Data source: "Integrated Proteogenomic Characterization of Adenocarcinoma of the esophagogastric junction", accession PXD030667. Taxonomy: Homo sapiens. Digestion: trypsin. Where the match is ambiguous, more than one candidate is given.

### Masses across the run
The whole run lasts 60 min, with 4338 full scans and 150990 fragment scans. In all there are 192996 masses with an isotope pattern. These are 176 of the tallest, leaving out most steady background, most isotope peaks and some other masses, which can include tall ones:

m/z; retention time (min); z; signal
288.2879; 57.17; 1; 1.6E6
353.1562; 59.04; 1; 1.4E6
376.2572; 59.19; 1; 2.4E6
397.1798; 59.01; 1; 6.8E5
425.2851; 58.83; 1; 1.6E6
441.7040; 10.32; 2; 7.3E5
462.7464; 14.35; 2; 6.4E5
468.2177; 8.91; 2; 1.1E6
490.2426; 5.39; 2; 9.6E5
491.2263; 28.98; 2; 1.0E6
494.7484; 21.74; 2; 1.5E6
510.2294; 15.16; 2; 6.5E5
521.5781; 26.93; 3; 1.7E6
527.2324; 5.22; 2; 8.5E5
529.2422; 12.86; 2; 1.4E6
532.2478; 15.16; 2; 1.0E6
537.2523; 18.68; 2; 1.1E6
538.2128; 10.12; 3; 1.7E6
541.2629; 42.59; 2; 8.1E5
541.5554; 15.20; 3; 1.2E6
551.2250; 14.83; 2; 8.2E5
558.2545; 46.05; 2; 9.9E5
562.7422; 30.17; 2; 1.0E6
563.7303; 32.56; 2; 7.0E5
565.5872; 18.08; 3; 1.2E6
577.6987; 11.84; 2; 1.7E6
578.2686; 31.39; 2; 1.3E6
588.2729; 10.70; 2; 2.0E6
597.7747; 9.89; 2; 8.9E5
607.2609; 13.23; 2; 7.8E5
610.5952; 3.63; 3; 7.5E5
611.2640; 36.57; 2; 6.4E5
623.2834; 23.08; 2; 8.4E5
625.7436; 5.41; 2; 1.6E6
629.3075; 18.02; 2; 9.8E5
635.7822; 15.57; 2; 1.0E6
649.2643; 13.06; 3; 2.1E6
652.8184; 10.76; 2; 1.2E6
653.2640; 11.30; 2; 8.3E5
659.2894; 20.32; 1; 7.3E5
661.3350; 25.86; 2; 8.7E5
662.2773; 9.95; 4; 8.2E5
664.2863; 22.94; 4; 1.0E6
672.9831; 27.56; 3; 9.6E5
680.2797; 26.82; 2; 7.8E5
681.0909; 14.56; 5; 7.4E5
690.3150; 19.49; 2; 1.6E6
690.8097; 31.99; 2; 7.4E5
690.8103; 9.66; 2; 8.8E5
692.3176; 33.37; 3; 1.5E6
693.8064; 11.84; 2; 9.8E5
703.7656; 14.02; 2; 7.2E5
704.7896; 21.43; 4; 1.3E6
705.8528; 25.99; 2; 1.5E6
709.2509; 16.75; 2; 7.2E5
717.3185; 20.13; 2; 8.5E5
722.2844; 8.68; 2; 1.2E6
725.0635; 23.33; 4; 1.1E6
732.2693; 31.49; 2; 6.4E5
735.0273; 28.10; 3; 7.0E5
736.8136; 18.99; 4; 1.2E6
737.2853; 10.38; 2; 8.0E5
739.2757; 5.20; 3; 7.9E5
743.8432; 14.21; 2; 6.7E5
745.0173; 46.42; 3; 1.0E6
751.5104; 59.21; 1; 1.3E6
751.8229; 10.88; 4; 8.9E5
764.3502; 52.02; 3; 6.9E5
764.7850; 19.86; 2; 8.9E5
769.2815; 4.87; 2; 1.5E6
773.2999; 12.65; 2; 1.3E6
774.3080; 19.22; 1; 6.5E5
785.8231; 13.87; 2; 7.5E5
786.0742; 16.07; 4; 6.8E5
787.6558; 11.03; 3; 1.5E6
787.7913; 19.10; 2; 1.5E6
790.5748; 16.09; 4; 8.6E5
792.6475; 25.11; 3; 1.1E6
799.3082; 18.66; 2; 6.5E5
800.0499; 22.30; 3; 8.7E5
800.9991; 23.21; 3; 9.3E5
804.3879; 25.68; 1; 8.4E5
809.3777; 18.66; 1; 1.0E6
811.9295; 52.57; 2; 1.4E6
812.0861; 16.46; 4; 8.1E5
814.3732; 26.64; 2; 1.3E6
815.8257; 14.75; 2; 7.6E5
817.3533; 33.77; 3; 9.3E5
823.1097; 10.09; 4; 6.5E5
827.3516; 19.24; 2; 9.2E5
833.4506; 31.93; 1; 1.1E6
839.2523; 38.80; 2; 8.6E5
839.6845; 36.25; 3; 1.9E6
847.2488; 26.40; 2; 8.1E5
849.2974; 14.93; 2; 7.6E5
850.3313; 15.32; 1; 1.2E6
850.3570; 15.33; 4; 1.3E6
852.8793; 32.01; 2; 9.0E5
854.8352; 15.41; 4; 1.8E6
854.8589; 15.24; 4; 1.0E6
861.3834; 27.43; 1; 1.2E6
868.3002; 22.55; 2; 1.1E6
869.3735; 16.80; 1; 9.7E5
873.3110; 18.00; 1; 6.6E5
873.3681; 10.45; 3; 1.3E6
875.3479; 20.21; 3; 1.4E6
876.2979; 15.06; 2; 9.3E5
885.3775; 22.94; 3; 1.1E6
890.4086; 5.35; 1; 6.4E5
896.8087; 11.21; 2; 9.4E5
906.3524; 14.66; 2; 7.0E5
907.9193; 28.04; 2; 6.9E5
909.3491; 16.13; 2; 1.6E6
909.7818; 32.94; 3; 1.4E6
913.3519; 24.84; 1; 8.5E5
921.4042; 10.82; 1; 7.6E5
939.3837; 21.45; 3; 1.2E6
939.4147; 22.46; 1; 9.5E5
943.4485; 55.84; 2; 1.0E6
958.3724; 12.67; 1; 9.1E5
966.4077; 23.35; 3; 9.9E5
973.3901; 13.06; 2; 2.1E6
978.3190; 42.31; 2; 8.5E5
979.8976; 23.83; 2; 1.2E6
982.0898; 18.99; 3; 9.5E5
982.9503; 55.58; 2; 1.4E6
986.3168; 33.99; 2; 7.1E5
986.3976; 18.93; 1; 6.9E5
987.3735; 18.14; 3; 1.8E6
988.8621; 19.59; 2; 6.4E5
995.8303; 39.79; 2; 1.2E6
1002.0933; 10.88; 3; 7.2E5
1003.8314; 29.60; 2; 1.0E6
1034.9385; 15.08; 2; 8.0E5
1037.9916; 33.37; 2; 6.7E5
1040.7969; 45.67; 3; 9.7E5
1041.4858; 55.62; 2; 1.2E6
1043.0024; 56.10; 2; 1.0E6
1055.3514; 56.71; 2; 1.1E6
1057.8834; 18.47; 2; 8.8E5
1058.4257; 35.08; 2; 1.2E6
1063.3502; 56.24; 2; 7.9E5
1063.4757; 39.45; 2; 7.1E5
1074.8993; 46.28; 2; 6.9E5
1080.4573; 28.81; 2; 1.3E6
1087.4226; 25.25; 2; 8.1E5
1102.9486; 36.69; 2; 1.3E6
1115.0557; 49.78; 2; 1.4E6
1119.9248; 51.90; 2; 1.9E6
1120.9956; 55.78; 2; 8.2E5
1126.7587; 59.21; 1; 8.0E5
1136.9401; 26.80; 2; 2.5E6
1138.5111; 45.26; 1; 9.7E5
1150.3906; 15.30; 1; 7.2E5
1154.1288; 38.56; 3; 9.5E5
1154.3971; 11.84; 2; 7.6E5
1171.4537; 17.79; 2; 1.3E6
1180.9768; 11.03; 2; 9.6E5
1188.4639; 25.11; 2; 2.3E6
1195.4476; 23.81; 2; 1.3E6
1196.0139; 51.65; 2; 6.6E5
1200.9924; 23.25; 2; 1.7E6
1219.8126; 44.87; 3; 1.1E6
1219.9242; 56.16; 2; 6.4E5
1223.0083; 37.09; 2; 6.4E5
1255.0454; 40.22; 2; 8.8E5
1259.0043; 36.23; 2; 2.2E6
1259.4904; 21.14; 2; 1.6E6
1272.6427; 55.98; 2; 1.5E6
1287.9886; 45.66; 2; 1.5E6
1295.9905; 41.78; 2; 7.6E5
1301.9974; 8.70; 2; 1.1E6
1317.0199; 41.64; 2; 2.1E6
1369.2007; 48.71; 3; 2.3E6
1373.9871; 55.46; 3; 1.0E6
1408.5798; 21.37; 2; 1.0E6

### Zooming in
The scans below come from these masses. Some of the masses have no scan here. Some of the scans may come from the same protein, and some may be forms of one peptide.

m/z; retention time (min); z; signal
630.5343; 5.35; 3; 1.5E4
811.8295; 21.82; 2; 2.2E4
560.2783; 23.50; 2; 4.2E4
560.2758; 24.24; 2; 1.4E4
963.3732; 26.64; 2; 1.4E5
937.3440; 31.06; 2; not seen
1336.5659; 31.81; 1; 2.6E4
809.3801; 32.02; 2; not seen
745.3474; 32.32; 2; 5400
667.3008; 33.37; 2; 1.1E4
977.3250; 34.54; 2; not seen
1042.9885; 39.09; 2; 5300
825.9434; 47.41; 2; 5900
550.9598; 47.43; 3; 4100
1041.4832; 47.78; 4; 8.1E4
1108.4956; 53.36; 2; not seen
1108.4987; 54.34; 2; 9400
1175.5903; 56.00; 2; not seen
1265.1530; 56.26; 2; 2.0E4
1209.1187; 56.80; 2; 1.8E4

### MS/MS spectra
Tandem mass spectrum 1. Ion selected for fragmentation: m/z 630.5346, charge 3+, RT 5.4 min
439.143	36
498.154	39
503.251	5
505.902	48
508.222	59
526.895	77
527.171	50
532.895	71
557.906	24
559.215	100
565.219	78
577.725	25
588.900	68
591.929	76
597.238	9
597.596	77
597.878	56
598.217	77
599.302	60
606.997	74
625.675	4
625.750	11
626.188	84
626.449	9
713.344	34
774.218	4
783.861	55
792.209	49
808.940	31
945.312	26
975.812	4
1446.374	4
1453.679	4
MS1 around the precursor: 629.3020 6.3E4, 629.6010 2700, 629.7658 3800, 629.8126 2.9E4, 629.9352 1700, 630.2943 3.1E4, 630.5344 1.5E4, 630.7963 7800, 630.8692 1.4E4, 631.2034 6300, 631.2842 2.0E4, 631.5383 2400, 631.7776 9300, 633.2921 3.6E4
Fragment matches: -
Proposed sequence: no confident match

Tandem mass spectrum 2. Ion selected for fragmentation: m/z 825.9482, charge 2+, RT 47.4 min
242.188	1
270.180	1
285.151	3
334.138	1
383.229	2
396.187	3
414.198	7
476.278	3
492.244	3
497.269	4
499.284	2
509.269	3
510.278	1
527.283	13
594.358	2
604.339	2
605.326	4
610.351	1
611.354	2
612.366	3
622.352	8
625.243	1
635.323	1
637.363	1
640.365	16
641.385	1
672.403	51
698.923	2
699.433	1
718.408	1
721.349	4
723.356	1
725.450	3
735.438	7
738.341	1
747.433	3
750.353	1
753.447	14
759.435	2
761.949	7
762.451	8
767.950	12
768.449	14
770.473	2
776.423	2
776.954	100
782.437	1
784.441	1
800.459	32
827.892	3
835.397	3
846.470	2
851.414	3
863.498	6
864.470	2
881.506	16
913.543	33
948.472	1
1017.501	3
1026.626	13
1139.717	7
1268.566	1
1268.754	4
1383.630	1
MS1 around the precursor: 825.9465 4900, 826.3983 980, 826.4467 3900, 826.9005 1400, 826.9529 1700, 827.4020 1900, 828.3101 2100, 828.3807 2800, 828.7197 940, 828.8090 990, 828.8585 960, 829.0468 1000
Fragment matches:
ion	m/z
b3-H3PO4	285.151
b4-H3PO4	414.198
y4	476.278
b5-H3PO4	527.283
b6-H3PO4	640.365
y6	672.403
y12++	698.923
b6	738.341
b7-H3PO4	753.447
prec-H3PO4++	776.954
y7	800.459
b7	851.414
b8-H3PO4	881.506
y8	913.543
y9	1026.626
y10	1139.717
y11	1268.754
Proposed sequence: S(+79.97)SKELLLQPVTISR
Reliability: 90%
Other possibilities: SS(+79.97)KELLLQPVTISR - 10%

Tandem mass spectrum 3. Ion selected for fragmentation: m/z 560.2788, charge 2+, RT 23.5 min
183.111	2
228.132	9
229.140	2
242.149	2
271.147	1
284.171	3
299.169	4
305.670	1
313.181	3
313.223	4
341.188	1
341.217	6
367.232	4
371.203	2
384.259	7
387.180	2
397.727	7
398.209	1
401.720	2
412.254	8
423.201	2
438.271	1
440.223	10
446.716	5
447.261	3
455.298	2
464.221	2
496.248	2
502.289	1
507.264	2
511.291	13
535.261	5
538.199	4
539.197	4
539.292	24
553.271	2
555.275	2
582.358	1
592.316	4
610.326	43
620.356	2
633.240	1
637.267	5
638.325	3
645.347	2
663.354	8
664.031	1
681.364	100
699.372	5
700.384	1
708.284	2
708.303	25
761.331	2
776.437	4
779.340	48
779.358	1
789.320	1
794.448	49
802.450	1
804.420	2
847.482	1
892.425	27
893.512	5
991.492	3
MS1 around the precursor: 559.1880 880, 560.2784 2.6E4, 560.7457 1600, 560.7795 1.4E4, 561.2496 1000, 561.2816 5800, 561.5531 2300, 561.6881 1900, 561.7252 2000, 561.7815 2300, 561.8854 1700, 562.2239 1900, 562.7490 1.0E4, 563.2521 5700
Fragment matches:
ion	m/z
b3	228.132
int AAV	242.149
y2	284.171
y6-H3PO4++	305.670
a4	313.223
y7-H3PO4++	341.188
b4	341.217
y3	371.203
a5	384.259
y8-H3PO4++	397.727
b5	412.254
y4-H3PO4	440.223
y8++	446.716
y9-H3PO4++	447.261
y9++	496.248
prec-H3PO4++	511.291
y4	538.199
y5-H3PO4	539.292
b7	582.358
y6-H3PO4	610.326
y5	637.267
y7-H3PO4	681.364
y6	708.303
y7-H2O	761.331
y7	779.340
y8-H3PO4	794.448
y8	892.425
y9-H3PO4	893.512
y9	991.492
Proposed sequence: GAVLAAVS(+79.97)SHK
Reliability: 90%
Other possibilities: GAVLAAVSS(+79.97)HK - 10%

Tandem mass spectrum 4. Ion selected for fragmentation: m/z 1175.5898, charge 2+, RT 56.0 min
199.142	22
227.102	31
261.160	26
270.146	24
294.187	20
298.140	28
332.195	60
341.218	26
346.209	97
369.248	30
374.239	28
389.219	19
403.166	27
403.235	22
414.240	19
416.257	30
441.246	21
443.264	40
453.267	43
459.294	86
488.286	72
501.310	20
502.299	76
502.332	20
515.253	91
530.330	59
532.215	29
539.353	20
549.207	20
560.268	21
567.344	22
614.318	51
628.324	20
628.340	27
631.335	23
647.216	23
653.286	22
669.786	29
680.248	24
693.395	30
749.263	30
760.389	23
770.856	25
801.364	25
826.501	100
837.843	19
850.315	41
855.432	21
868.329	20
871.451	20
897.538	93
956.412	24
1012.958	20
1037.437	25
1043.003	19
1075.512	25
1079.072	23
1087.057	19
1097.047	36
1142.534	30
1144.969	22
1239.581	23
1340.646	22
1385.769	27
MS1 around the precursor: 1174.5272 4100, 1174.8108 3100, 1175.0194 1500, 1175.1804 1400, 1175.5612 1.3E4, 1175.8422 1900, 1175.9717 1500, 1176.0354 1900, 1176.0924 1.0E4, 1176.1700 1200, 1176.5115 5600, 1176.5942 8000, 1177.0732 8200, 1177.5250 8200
Fragment matches: -
Proposed sequence: no reliable match

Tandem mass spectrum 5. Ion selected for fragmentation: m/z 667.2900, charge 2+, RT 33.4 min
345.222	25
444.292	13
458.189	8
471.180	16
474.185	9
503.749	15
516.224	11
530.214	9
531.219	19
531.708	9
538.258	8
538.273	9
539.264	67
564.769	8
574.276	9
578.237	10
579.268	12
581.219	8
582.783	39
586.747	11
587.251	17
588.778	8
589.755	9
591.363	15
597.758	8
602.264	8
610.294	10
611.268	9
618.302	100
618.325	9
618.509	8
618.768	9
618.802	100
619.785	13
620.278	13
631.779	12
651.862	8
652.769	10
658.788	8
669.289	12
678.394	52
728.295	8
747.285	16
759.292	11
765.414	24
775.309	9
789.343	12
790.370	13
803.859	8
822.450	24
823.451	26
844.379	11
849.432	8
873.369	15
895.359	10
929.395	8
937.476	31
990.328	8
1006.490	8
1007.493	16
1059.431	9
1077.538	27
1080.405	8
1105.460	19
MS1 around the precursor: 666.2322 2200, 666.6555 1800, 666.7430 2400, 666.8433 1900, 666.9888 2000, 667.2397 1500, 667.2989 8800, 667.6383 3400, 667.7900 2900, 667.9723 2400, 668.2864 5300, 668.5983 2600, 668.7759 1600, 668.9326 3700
Fragment matches:
ion	m/z
y3	345.222
y4	444.292
b6-H3PO4	471.180
y10-H3PO4++	503.749
y11-H3PO4++	539.264
y12-H3PO4++	582.783
y5	591.363
prec-H3PO4++	618.302
y12++	631.779
prec-NH3++	658.788
y6	678.394
y7	765.414
y8	822.450
y9	937.476
y10-H3PO4	1006.490
y11-H3PO4	1077.538
Proposed sequence: ASAS(+79.97)DGSSFVVAR
Reliability: 98%
Other possibilities: n/a

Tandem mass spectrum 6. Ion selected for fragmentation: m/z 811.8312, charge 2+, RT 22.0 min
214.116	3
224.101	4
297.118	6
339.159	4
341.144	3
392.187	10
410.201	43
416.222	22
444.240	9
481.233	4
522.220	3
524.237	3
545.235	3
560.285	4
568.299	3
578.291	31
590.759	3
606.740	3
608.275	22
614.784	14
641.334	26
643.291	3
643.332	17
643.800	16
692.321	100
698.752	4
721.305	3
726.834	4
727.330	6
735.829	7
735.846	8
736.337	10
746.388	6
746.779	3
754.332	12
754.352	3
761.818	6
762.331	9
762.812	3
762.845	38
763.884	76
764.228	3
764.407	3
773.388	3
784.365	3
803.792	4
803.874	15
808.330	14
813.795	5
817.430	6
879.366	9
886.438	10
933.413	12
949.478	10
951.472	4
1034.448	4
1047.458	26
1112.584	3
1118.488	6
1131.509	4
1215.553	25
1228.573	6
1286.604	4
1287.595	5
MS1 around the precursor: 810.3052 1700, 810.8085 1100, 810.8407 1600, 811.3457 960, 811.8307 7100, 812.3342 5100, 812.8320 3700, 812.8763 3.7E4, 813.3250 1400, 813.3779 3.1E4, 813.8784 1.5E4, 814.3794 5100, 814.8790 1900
Fragment matches:
ion	m/z
b3-H3PO4	297.118
y4	444.240
y12++	614.784
y13++	643.291
prec-H3PO4++	762.845
y9	933.413
y10	1034.448
y11	1131.509
y12	1228.573
Proposed sequence: (+42.01)-S(+79.97)QGPPTGESSEPEAK
Reliability: 90%
Other possibilities: n/a

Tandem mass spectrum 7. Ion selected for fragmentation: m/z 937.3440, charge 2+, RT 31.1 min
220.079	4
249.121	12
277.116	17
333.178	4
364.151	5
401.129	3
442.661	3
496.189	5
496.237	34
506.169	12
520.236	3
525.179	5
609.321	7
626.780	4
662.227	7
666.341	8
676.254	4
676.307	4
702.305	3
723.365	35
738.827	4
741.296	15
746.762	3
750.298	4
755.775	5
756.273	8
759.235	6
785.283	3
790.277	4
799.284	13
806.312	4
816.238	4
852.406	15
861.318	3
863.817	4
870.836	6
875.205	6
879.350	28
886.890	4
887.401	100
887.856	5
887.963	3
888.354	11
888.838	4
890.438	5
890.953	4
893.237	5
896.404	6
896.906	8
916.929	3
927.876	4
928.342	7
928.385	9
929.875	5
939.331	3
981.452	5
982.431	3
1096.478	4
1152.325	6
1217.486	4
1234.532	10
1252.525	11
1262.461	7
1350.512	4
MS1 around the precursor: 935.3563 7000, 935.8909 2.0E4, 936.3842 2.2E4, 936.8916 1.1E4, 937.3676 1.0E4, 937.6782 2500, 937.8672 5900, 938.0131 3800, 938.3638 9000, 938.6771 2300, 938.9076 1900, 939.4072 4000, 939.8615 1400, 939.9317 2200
Fragment matches:
ion	m/z
a2	249.121
b2	277.116
y3	333.178
b3	364.151
y4	496.237
b4-H2O	506.169
y5	609.321
y12-H3PO4++	626.780
y6	666.341
y7	723.365
y13-H2O++	746.762
y14-H3PO4++	750.298
y13++	755.775
y13++ isotope	756.273
y14-H2O++	790.277
y14++	799.284
y8	852.406
y15++	863.817
prec-H3PO4++	888.354
b7	893.237
prec-H2O++	928.342
y9	981.452
y10	1096.478
y12-H3PO4	1252.525
y12	1350.512
Proposed sequence: FESC(+57.02)S(+79.97)SDEEGGLYEGK
Reliability: 60%
Other possibilities: FESC(+57.02)SS(+79.97)DEEGGLYEGK - 40%

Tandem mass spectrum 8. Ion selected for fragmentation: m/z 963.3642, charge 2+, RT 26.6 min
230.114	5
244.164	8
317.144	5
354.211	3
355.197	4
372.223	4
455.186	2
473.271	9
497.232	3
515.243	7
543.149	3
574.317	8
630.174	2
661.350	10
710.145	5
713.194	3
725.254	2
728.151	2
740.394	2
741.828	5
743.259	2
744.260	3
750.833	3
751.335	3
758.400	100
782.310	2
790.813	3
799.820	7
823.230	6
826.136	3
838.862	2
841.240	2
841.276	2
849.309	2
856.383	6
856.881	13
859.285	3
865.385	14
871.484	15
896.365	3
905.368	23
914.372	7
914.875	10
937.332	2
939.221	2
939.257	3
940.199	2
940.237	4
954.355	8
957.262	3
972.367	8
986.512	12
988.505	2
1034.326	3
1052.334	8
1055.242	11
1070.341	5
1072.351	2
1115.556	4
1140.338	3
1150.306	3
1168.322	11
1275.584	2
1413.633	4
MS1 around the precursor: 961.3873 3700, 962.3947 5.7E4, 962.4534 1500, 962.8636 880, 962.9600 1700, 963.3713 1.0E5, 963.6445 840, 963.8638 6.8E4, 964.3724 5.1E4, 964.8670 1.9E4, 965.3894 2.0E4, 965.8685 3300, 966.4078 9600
Fragment matches:
ion	m/z
b2	230.114
y2	244.164
b3	317.144
y3-H2O	354.211
y3-NH3	355.197
y3	372.223
y4	473.271
int PSTTQ	515.243
y5	574.317
y6	661.350
b6-H3PO4	713.194
y7-H2O	740.394
y7	758.400
y14-H3PO4++	799.820
y8	871.484
prec-H3PO4++	914.372
prec-H3PO4++ isotope	914.875
prec-H2O++	954.355
b8-H3PO4	957.262
y9	986.512
b8	1055.242
b9-H3PO4	1070.341
y10	1115.556
b9-H2O	1150.306
b9	1168.322
y11	1275.584
Proposed sequence: TQSS(+79.97)S(+79.97)C(+57.02)EDLPSTTQPK
Reliability: 90%
Other possibilities: TQS(+79.97)S(+79.97)SC(+57.02)EDLPSTTQPK - 5%

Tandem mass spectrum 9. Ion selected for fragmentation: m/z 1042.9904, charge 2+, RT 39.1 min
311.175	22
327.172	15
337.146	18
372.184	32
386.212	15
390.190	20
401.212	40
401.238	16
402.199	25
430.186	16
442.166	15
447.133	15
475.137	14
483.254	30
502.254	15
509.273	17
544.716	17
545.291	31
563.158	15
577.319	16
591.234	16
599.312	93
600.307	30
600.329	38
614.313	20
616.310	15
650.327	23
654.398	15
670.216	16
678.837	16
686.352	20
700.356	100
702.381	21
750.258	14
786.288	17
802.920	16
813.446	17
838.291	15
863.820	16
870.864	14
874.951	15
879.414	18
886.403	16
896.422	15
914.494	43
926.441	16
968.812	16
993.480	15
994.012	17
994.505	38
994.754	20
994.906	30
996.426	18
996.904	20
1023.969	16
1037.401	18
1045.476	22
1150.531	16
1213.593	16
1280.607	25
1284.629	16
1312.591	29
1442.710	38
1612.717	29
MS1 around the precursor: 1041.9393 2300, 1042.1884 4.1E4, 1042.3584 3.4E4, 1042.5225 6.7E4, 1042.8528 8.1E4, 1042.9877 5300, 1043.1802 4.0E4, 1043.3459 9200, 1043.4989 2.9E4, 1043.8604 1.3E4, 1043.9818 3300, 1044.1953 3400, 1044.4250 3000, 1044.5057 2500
Fragment matches:
ion	m/z
y3	401.212
y4	502.254
b6	545.291
y5	599.312
b7-H2O	614.313
y6	700.356
y7	813.446
y8	914.494
prec-H3PO4++	994.012
y11-H3PO4	1213.593
y12-H3PO4	1284.629
y14-H3PO4	1442.710
Proposed sequence: TTSLAASAAS(+79.97)TETLTPTPER
Reliability: 75%
Other possibilities: TTSLAASAAST(+79.97)ETLTPTPER - 10%

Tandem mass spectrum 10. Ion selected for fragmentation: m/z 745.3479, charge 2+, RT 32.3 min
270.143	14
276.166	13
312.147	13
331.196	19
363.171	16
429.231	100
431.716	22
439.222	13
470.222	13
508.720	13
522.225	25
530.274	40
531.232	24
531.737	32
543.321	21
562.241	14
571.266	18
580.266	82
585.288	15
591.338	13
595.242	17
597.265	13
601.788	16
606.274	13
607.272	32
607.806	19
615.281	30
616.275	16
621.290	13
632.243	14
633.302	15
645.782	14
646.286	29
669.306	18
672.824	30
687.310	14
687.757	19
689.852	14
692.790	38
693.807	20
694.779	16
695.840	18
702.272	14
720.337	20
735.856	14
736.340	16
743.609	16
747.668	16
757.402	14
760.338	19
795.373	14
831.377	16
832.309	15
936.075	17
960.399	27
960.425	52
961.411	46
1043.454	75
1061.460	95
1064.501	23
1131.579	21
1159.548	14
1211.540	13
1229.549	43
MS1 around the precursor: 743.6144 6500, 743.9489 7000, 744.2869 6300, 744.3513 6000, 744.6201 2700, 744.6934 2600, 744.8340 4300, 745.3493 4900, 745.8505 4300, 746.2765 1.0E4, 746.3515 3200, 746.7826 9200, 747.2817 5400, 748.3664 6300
Fragment matches:
ion	m/z
int TPA	270.143
y4	429.231
b9-H3PO4++	431.716
b10-H2O++	522.225
y5	530.274
b10++	531.232
b10++ isotope	531.737
b12-H2O++	606.274
b12++	615.281
int PS(+79.97)PAQA	632.243
prec-H2O++	736.340
b7	760.338
b8	831.377
b9	960.425
b10-H2O	1043.454
b10	1061.460
b12-H3PO4	1131.579
b12-H2O	1211.540
b12	1229.549
Proposed sequence: KPS(+79.97)PAQAAETPALE
Reliability: 45%
Other possibilities: n/a

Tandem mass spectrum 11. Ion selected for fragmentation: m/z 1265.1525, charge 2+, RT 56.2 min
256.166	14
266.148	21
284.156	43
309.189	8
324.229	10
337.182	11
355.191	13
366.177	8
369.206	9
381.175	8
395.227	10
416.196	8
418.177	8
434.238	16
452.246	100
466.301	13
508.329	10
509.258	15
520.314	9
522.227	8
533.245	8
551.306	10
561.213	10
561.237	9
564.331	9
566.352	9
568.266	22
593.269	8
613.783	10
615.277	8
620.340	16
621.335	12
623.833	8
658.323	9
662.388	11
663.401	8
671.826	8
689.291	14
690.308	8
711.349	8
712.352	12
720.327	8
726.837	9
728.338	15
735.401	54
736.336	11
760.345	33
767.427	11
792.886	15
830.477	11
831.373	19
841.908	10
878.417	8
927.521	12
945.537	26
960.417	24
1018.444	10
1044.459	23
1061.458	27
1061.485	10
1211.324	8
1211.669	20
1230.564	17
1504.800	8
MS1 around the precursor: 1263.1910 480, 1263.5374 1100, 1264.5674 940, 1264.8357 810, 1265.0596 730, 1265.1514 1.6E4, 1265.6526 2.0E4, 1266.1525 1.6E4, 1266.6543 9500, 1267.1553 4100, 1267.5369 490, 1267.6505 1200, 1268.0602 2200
Fragment matches:
ion	m/z
y3-H2O	266.148
y3	284.156
y4-H2O	337.182
y4	355.191
int PLPS	395.227
y5	452.246
a5	533.245
y6	551.306
b5	561.237
int PAQAAE	568.266
b12++	615.277
y7-H2O	620.340
b13++	671.826
b6	689.291
y8	735.401
b14++	736.336
b7	760.345
b15++	792.886
y9-H2O	830.477
b8	831.373
y10-H2O	927.521
y10	945.537
b9	960.417
b10-NH3	1044.459
b10	1061.458
Proposed sequence: KPS(+79.97)PAQAAETPALELPLPSVPAPAP
Reliability: 99%
Other possibilities: n/a

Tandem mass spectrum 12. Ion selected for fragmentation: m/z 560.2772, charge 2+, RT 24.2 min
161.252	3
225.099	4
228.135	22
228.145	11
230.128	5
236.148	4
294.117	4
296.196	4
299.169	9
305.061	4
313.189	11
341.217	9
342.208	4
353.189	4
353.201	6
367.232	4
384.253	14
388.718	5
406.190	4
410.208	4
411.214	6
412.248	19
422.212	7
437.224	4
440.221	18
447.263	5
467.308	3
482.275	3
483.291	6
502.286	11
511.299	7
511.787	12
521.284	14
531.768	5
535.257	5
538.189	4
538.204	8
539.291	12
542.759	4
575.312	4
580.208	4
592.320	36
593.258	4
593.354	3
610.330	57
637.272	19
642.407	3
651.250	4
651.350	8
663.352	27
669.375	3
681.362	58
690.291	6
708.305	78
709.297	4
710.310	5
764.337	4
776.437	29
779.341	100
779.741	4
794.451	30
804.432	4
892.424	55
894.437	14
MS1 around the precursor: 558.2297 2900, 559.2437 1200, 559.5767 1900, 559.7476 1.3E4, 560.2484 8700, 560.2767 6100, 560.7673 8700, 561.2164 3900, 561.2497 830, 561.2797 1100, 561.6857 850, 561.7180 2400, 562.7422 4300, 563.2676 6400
The same precursor as scan 3. A modification may sit on another residue here, which would move the fragments between the two sites. The peaks in common include that scan's b3, b4, b5, y4, y5, y6, y7 and y8.
Fragment matches:
ion	m/z
b3	228.135
int S(+79.97)H	305.061
b4	341.217
y3-H3PO4	353.189
b5	412.248
y4-H3PO4	440.221
y9-H3PO4++	447.263
b6	483.291
prec-H3PO4++	511.299
y10++	531.768
y4	538.204
y5-H3PO4	539.291
y6-H3PO4	610.330
y5	637.272
y7-H3PO4	681.362
y6-H2O	690.291
y6	708.305
y7	779.341
y8-H3PO4	794.451
y8	892.424
Proposed sequence: GAVLAAVSS(+79.97)HK
Reliability: 80%
Other possibilities: GAVLAAVS(+79.97)SHK - 15%

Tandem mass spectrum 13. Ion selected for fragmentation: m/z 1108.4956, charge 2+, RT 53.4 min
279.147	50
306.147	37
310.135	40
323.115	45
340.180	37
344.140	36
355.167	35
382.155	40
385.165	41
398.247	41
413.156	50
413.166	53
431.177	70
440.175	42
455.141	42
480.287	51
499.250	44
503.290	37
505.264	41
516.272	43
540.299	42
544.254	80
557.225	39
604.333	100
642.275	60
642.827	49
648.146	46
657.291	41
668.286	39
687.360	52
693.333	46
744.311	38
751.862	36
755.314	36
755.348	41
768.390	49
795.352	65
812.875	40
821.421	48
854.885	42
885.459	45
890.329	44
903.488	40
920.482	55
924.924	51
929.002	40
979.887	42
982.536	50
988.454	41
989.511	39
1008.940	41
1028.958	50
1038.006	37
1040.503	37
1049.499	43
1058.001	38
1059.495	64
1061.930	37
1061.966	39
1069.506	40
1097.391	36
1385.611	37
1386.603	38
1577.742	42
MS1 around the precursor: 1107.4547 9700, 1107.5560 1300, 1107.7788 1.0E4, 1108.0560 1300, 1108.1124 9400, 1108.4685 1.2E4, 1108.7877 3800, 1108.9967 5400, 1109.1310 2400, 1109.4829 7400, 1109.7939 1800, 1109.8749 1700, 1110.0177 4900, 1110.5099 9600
Fragment matches:
ion	m/z
b4-H2O	413.166
b4	431.177
y5	503.290
b5	544.254
y6	604.333
y9-H2O	885.459
y9	903.488
prec-H3PO4++	1059.495
y13	1385.611
y13 isotope	1386.603
Proposed sequence: SLDDLESATVS(+79.97)DGELTGADLK
Reliability: 50%
Other possibilities: SLDDLESAT(+79.97)VSDGELTGADLK - 20%; SLDDLES(+79.97)ATVSDGELTGADLK - 15%

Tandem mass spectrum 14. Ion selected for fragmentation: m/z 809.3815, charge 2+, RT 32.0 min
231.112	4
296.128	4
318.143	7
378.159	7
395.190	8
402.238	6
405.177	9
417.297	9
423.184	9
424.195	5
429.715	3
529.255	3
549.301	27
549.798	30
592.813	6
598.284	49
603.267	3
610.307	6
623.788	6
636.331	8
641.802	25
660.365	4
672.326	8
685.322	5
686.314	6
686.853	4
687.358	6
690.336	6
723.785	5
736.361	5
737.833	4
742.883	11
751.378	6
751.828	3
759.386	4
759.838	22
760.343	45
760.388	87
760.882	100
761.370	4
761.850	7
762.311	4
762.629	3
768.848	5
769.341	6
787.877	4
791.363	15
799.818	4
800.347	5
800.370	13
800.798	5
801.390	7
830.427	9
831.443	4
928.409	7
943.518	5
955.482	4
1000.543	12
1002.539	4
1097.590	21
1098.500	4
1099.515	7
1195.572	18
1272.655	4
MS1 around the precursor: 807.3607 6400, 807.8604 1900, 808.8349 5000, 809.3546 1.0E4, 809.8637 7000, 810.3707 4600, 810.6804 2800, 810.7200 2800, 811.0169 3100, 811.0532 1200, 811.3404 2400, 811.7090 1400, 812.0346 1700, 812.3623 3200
Fragment matches:
ion	m/z
b2-H2O	231.112
b3-H2O	318.143
a4	395.190
b4-H2O	405.177
b4	423.184
y10-H3PO4++	549.301
y10-H3PO4++ isotope	549.798
y11-H3PO4++	592.813
y10++	598.284
y12-H3PO4++	636.331
y11++	641.802
y5	660.365
b7-H2O	672.326
y12++	685.322
y13-H3PO4++	686.853
y13-H3PO4++ isotope	687.358
b7	690.336
prec-H3PO4++	760.388
prec-H2O++	800.370
y7-H3PO4	830.427
y7	928.409
y8-H3PO4	943.518
y9-H3PO4	1000.543
y10-H3PO4	1097.590
y9	1098.500
y10	1195.572
Proposed sequence: FTSSPGLST(+79.97)EDLKR
Reliability: 50%
Other possibilities: FTSSPGLS(+79.97)TEDLKR - 45%

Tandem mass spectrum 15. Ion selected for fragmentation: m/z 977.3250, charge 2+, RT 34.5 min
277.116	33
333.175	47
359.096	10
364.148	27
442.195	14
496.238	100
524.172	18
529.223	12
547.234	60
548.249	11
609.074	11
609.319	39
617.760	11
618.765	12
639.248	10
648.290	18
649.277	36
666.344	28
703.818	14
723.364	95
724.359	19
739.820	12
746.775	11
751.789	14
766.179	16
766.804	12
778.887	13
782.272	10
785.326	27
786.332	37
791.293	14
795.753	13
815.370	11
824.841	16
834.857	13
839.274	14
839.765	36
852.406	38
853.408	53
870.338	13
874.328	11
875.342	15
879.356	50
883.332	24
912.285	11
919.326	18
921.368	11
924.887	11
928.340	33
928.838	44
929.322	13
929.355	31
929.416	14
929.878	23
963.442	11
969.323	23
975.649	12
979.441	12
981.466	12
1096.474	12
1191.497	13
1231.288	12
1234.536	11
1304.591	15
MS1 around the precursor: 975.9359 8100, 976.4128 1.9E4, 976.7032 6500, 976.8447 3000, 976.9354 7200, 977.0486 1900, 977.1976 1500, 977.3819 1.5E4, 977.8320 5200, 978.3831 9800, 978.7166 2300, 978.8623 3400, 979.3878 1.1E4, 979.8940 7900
Fragment matches:
ion	m/z
b2	277.116
y3	333.175
b3	364.148
y4	496.238
b4	524.172
y5	609.319
y6	666.344
y7	723.364
y13-H3PO4++	746.775
y13++	795.753
y14++	839.274
y8	852.406
prec-H3PO4++	928.340
prec-H3PO4++ isotope	928.838
y9-H2O	963.442
y10	1096.474
b9	1231.288
Proposed sequence: FESC(+57.02)S(+79.97)S(+79.97)DEEGGLYEGK
Reliability: 98%
Other possibilities: n/a

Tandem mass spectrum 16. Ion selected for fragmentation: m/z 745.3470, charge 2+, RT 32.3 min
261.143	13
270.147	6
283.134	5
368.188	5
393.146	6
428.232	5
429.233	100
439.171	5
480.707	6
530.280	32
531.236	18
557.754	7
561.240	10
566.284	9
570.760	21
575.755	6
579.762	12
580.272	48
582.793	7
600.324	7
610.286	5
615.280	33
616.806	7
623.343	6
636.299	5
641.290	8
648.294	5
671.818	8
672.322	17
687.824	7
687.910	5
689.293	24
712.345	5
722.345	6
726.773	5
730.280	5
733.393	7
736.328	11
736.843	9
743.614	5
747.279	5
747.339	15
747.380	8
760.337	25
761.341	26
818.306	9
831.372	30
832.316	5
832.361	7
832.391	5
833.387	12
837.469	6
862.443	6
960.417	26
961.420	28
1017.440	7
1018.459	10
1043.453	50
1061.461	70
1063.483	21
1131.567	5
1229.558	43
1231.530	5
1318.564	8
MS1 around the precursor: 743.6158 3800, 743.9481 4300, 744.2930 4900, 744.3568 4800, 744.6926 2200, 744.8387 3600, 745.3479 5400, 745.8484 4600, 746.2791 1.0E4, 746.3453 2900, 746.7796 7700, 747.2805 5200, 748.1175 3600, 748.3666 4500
Compared with scan 11, the neutral mass is about 1039.61 Da lighter. Recurring here: scan 11's b5, b6, b7, b8, b9, b10, b12++ and b13++.
Fragment matches:
ion	m/z
y2	261.143
y4	429.233
b9++	480.707
y5	530.280
b10++	531.236
b5	561.240
b11-H2O++	570.760
b11++	579.762
b12++	615.280
b13++	671.818
b6	689.293
y7-H2O	712.345
b8-H3PO4	733.393
b7	760.337
b8	831.372
b9-H3PO4	862.443
b9	960.417
b9 isotope	961.420
b10-H2O	1043.453
b10	1061.461
b12-H3PO4	1131.567
b12	1229.558
Proposed sequence: KPS(+79.97)PAQAAETPALE
Reliability: 99%
Other possibilities: n/a

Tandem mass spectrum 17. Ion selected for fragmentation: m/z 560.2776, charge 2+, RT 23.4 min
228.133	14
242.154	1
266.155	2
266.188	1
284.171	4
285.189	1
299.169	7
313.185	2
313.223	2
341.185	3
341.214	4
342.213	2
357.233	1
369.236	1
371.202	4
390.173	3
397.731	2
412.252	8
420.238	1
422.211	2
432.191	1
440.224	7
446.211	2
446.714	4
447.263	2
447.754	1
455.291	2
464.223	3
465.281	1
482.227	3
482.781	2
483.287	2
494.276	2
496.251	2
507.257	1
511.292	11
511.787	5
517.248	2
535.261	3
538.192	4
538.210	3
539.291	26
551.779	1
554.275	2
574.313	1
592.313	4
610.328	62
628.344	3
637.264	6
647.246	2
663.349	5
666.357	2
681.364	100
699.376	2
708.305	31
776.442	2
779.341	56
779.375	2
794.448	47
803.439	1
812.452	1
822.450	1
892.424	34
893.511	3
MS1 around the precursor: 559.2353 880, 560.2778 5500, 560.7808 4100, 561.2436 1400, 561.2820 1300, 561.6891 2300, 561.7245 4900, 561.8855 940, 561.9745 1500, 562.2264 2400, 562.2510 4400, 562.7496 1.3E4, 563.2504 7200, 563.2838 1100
Same precursor as scan 3 and at about the same time. Shared peaks include scan 3's y3, y4, y5, y6, y7, y8, y8++ and y9++.
Fragment matches:
ion	m/z
b3	228.133
y2	284.171
a4	313.223
y7-H3PO4++	341.185
b4	341.214
y3	371.202
y7++	390.173
y8-H3PO4++	397.731
b5	412.252
y4-H3PO4	440.224
y8++	446.714
y9-H3PO4++	447.263
b6-H2O	465.281
y10-H3PO4++	482.781
b6	483.287
y9++	496.251
prec-H3PO4++	511.292
y4	538.192
y5-H3PO4	539.291
y6-H3PO4	610.328
y5	637.264
y7-H3PO4	681.364
y6	708.305
y7	779.341
y8-H3PO4	794.448
y8	892.424
y9-H3PO4	893.511
Proposed sequence: GAVLAAVS(+79.97)SHK
Reliability: 90%
Other possibilities: GAVLAAVSS(+79.97)HK - 5%

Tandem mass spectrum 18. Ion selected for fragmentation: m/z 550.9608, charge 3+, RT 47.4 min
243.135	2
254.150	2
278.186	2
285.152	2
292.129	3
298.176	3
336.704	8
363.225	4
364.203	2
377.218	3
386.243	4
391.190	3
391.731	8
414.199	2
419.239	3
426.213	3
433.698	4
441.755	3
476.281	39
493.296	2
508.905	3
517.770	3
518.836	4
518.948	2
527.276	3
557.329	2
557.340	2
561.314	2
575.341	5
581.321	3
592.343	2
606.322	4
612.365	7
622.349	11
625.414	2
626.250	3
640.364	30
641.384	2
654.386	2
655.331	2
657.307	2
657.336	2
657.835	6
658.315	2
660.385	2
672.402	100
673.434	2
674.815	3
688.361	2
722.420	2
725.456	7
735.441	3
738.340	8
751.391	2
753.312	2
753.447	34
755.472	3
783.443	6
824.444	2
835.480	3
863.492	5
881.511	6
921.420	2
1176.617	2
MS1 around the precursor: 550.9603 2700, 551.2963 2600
The same neutral mass as scan 2, in a different charge state and at about the same time. Recurring here: that scan's b6, y4 and y6.
Fragment matches:
ion	m/z
int EL	243.135
b3-H3PO4	285.152
int PVT	298.176
y6++	336.704
y7-H2O++	391.731
b4-H3PO4	414.199
b7++	426.213
y4	476.281
b5-H3PO4	527.276
y5-H2O	557.340
y5	575.341
b6-H3PO4	640.364
y6-H2O	654.386
y6	672.402
b6	738.340
b7-H3PO4	753.447
y7-NH3	783.443
b8-H3PO4	881.511
Proposed sequence: S(+79.97)SKELLLQPVTISR
Reliability: 55%
Other possibilities: SS(+79.97)KELLLQPVTISR - 45%

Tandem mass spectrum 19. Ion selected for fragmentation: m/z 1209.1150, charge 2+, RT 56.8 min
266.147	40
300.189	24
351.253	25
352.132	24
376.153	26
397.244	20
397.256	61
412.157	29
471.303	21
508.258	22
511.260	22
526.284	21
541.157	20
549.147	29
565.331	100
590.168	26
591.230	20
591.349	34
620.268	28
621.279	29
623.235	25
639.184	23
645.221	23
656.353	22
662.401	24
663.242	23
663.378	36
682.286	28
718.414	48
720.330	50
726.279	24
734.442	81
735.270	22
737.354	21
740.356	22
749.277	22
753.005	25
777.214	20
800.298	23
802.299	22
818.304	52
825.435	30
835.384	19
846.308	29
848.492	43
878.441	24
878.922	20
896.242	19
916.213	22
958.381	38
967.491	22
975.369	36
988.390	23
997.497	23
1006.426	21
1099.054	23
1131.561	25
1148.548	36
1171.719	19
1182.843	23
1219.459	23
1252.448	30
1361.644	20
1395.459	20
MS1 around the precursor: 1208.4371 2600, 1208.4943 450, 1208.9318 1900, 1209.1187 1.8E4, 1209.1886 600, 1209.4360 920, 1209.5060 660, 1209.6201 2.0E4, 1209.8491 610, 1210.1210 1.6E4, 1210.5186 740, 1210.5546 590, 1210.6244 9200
Fragment matches:
ion	m/z
y3	300.189
y4	397.244
b6-H3PO4	508.258
y6	565.331
b7	735.270
b8-H2O	818.304
b9-H3PO4	835.384
y9	848.492
b12-H3PO4	1148.548
y12	1171.719
Proposed sequence: S(+79.97)PAQAAETPALELPLPSVPAPAPL
Reliability: 60%
Other possibilities: n/a

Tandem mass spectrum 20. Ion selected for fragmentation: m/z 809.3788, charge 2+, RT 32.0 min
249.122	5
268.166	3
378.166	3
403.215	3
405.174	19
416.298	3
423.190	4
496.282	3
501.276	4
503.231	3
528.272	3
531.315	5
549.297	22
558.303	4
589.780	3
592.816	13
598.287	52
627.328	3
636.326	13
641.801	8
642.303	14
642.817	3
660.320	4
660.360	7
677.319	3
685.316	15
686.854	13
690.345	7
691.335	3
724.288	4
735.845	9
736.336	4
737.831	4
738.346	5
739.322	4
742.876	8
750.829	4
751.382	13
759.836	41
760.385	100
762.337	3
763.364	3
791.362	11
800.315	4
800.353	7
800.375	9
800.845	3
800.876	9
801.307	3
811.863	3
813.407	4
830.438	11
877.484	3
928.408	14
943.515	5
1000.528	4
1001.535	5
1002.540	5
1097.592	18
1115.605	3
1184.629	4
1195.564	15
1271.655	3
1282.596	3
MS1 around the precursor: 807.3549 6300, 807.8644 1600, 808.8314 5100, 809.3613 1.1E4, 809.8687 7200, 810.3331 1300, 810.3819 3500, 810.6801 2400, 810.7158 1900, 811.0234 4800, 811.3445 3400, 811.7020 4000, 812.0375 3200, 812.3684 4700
Fragment matches:
ion	m/z
b2	249.122
int PGL	268.166
b4-H2O	405.174
y3	416.298
b4	423.190
y4	531.315
y10-H3PO4++	549.297
y10-NH3++	589.780
y11-H3PO4++	592.816
y10++	598.287
y12-H3PO4++	636.326
y11++	641.801
y5	660.360
y12++	685.316
y13-H3PO4++	686.854
b7	690.345
y13++	735.845
prec-H3PO4++	760.385
prec-H2O++	800.375
prec-H2O++ isotope	800.876
y7-H3PO4	830.438
y7	928.408
y8-H3PO4	943.515
y9-H3PO4	1000.528
y9-H3PO4 isotope	1001.535
y9-H3PO4 2nd isotope	1002.540
y10-H3PO4	1097.592
y11-H3PO4	1184.629
y10	1195.564
y12-H3PO4	1271.655
y11	1282.596
Proposed sequence: FTSSPGLST(+79.97)EDLKR
Reliability: 50%
Other possibilities: FTSSPGLS(+79.97)TEDLKR - 45%

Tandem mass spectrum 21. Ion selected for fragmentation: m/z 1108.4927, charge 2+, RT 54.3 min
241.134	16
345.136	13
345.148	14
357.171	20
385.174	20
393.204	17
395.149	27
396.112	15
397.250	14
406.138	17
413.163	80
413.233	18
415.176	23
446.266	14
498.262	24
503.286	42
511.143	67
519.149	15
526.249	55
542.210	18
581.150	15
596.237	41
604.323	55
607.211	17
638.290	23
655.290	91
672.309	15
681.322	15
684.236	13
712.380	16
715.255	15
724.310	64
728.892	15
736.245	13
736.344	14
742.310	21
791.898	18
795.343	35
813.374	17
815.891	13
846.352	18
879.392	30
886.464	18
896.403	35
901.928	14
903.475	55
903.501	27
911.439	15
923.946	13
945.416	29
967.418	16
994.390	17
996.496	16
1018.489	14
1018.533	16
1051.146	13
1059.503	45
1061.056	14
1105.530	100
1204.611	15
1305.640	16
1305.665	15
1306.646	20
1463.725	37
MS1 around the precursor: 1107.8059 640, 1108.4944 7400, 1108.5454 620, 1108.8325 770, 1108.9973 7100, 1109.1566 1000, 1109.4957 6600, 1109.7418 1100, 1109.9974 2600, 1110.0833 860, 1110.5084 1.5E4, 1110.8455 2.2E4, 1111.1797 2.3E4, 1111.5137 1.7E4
Fragment matches:
ion	m/z
b3	396.112
b4-H3PO4	413.163
y4	446.266
y5	503.286
b4	511.143
b5-H3PO4	526.249
y6	604.323
b6-H3PO4	655.290
b8-H3PO4	813.374
y9-NH3	886.464
y18-H2O++	901.928
y9	903.475
b9-H2O	994.390
y10	1018.489
prec-H3PO4++	1059.503
y11	1105.530
y12	1204.611
y13	1305.665
y15	1463.725
Proposed sequence: S(+79.97)LDDLESATVSDGELTGADLK
Reliability: 99%
Other possibilities: n/a

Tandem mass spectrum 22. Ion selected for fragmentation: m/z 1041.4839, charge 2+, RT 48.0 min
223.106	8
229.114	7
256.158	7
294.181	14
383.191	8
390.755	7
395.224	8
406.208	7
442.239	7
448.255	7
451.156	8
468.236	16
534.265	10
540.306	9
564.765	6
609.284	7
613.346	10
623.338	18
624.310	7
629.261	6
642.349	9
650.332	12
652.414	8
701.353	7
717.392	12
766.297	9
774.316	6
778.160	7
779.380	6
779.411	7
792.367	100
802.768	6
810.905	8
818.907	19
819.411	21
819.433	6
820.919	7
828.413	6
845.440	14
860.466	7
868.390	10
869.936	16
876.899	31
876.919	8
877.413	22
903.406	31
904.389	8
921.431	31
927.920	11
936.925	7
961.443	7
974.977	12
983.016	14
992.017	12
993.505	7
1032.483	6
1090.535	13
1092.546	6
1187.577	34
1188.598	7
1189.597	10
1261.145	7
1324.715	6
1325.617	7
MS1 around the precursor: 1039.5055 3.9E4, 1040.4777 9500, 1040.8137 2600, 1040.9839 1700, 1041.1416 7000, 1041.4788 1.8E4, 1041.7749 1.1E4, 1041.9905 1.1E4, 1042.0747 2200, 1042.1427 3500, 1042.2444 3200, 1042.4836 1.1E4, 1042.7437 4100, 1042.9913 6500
Fragment matches:
ion	m/z
b2	229.114
y4	448.255
b5	540.306
b6-H2O	623.338
y15-H3PO4++	779.380
y7	792.367
y16-NH3++	868.390
y16++	876.899
y8-NH3	903.406
prec-H2O++	1032.483
y10	1090.535
y11	1187.577
Proposed sequence: EVTPLTSS(+79.97)PGIQPSC(+57.02)GMIK
Reliability: 55%
Other possibilities: EVTPLT(+79.97)SSPGIQPSC(+57.02)GMIK - 20%; EVTPLTS(+79.97)SPGIQPSC(+57.02)GMIK - 15%

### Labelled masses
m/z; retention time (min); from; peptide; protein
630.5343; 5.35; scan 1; not assigned; -
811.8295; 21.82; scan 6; (+42.01)-S(+79.97)QGPPTGESSEPEAK; SMG5
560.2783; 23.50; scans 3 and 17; GAVLAAVS(+79.97)SHK (site uncertain); CASK (or a close relative)
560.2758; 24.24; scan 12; GAVLAAVSS(+79.97)HK (site uncertain); CASK (or a close relative)
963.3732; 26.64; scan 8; TQSS(+79.97)S(+79.97)C(+57.02)EDLPSTTQPK (site uncertain); CASK
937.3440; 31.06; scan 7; FESC(+57.02)S(+79.97)SDEEGGLYEGK (site uncertain); RGS12
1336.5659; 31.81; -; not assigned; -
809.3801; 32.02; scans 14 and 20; FTSSPGLST(+79.97)EDLKR (site uncertain); CASK (or a close relative)
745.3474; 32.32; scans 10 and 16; KPS(+79.97)PAQAAETPALE; NELFB
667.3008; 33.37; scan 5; ASAS(+79.97)DGSSFVVAR; GLIPR2
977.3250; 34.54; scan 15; FESC(+57.02)S(+79.97)S(+79.97)DEEGGLYEGK; RGS12
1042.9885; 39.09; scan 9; TTSLAASAAS(+79.97)TETLTPTPER (site uncertain); PSTPIP1
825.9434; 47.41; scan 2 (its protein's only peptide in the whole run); S(+79.97)SKELLLQPVTISR (site uncertain); ARPC4 (rests on one peptide)
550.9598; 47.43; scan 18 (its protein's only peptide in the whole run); S(+79.97)SKELLLQPVTISR (site uncertain); ARPC4 (rests on one peptide)
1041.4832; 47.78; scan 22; EVTPLTSS(+79.97)PGIQPSC(+57.02)GMIK (site uncertain); PSTPIP1
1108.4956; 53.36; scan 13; SLDDLESATVS(+79.97)DGELTGADLK (site uncertain); RGS12
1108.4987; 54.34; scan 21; S(+79.97)LDDLESATVSDGELTGADLK; RGS12
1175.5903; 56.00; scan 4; not assigned; -
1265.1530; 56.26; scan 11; KPS(+79.97)PAQAAETPALELPLPSVPAPAP; NELFB
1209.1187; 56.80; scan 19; S(+79.97)PAQAAETPALELPLPSVPAPAPL (uncertain); NELFB, if the peptide is right

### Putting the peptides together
- Scans 3, 8, 12, 14, 17 and 20: 3 peptides of Isoform 3 of Peripheral plasma membrane protein CASK (CASK, O14936-3). These scans cover residues 48-61, 306-316 and 567-582 of its 897 residues. 2 of the peptides could also come from a close relative.
- Scans 7, 13, 15 and 21: 2 peptides of Regulator of G-protein signaling 12 (RGS12, O14924). These scans cover residues 102-117 and 661-681 of its 1447 residues.
- Scans 9 and 22: 2 peptides of Proline-serine-threonine phosphatase-interacting protein 1 (PSTPIP1, O43586). These scans cover residues 291-309 and 321-340 of its 416 residues.
- Scans 11 and 16: 2 peptides of Negative elongation factor B (NELFB, Q8WX92). These scans cover residues 555-579 of its 580 residues. Scans 10 and 19 may belong here too.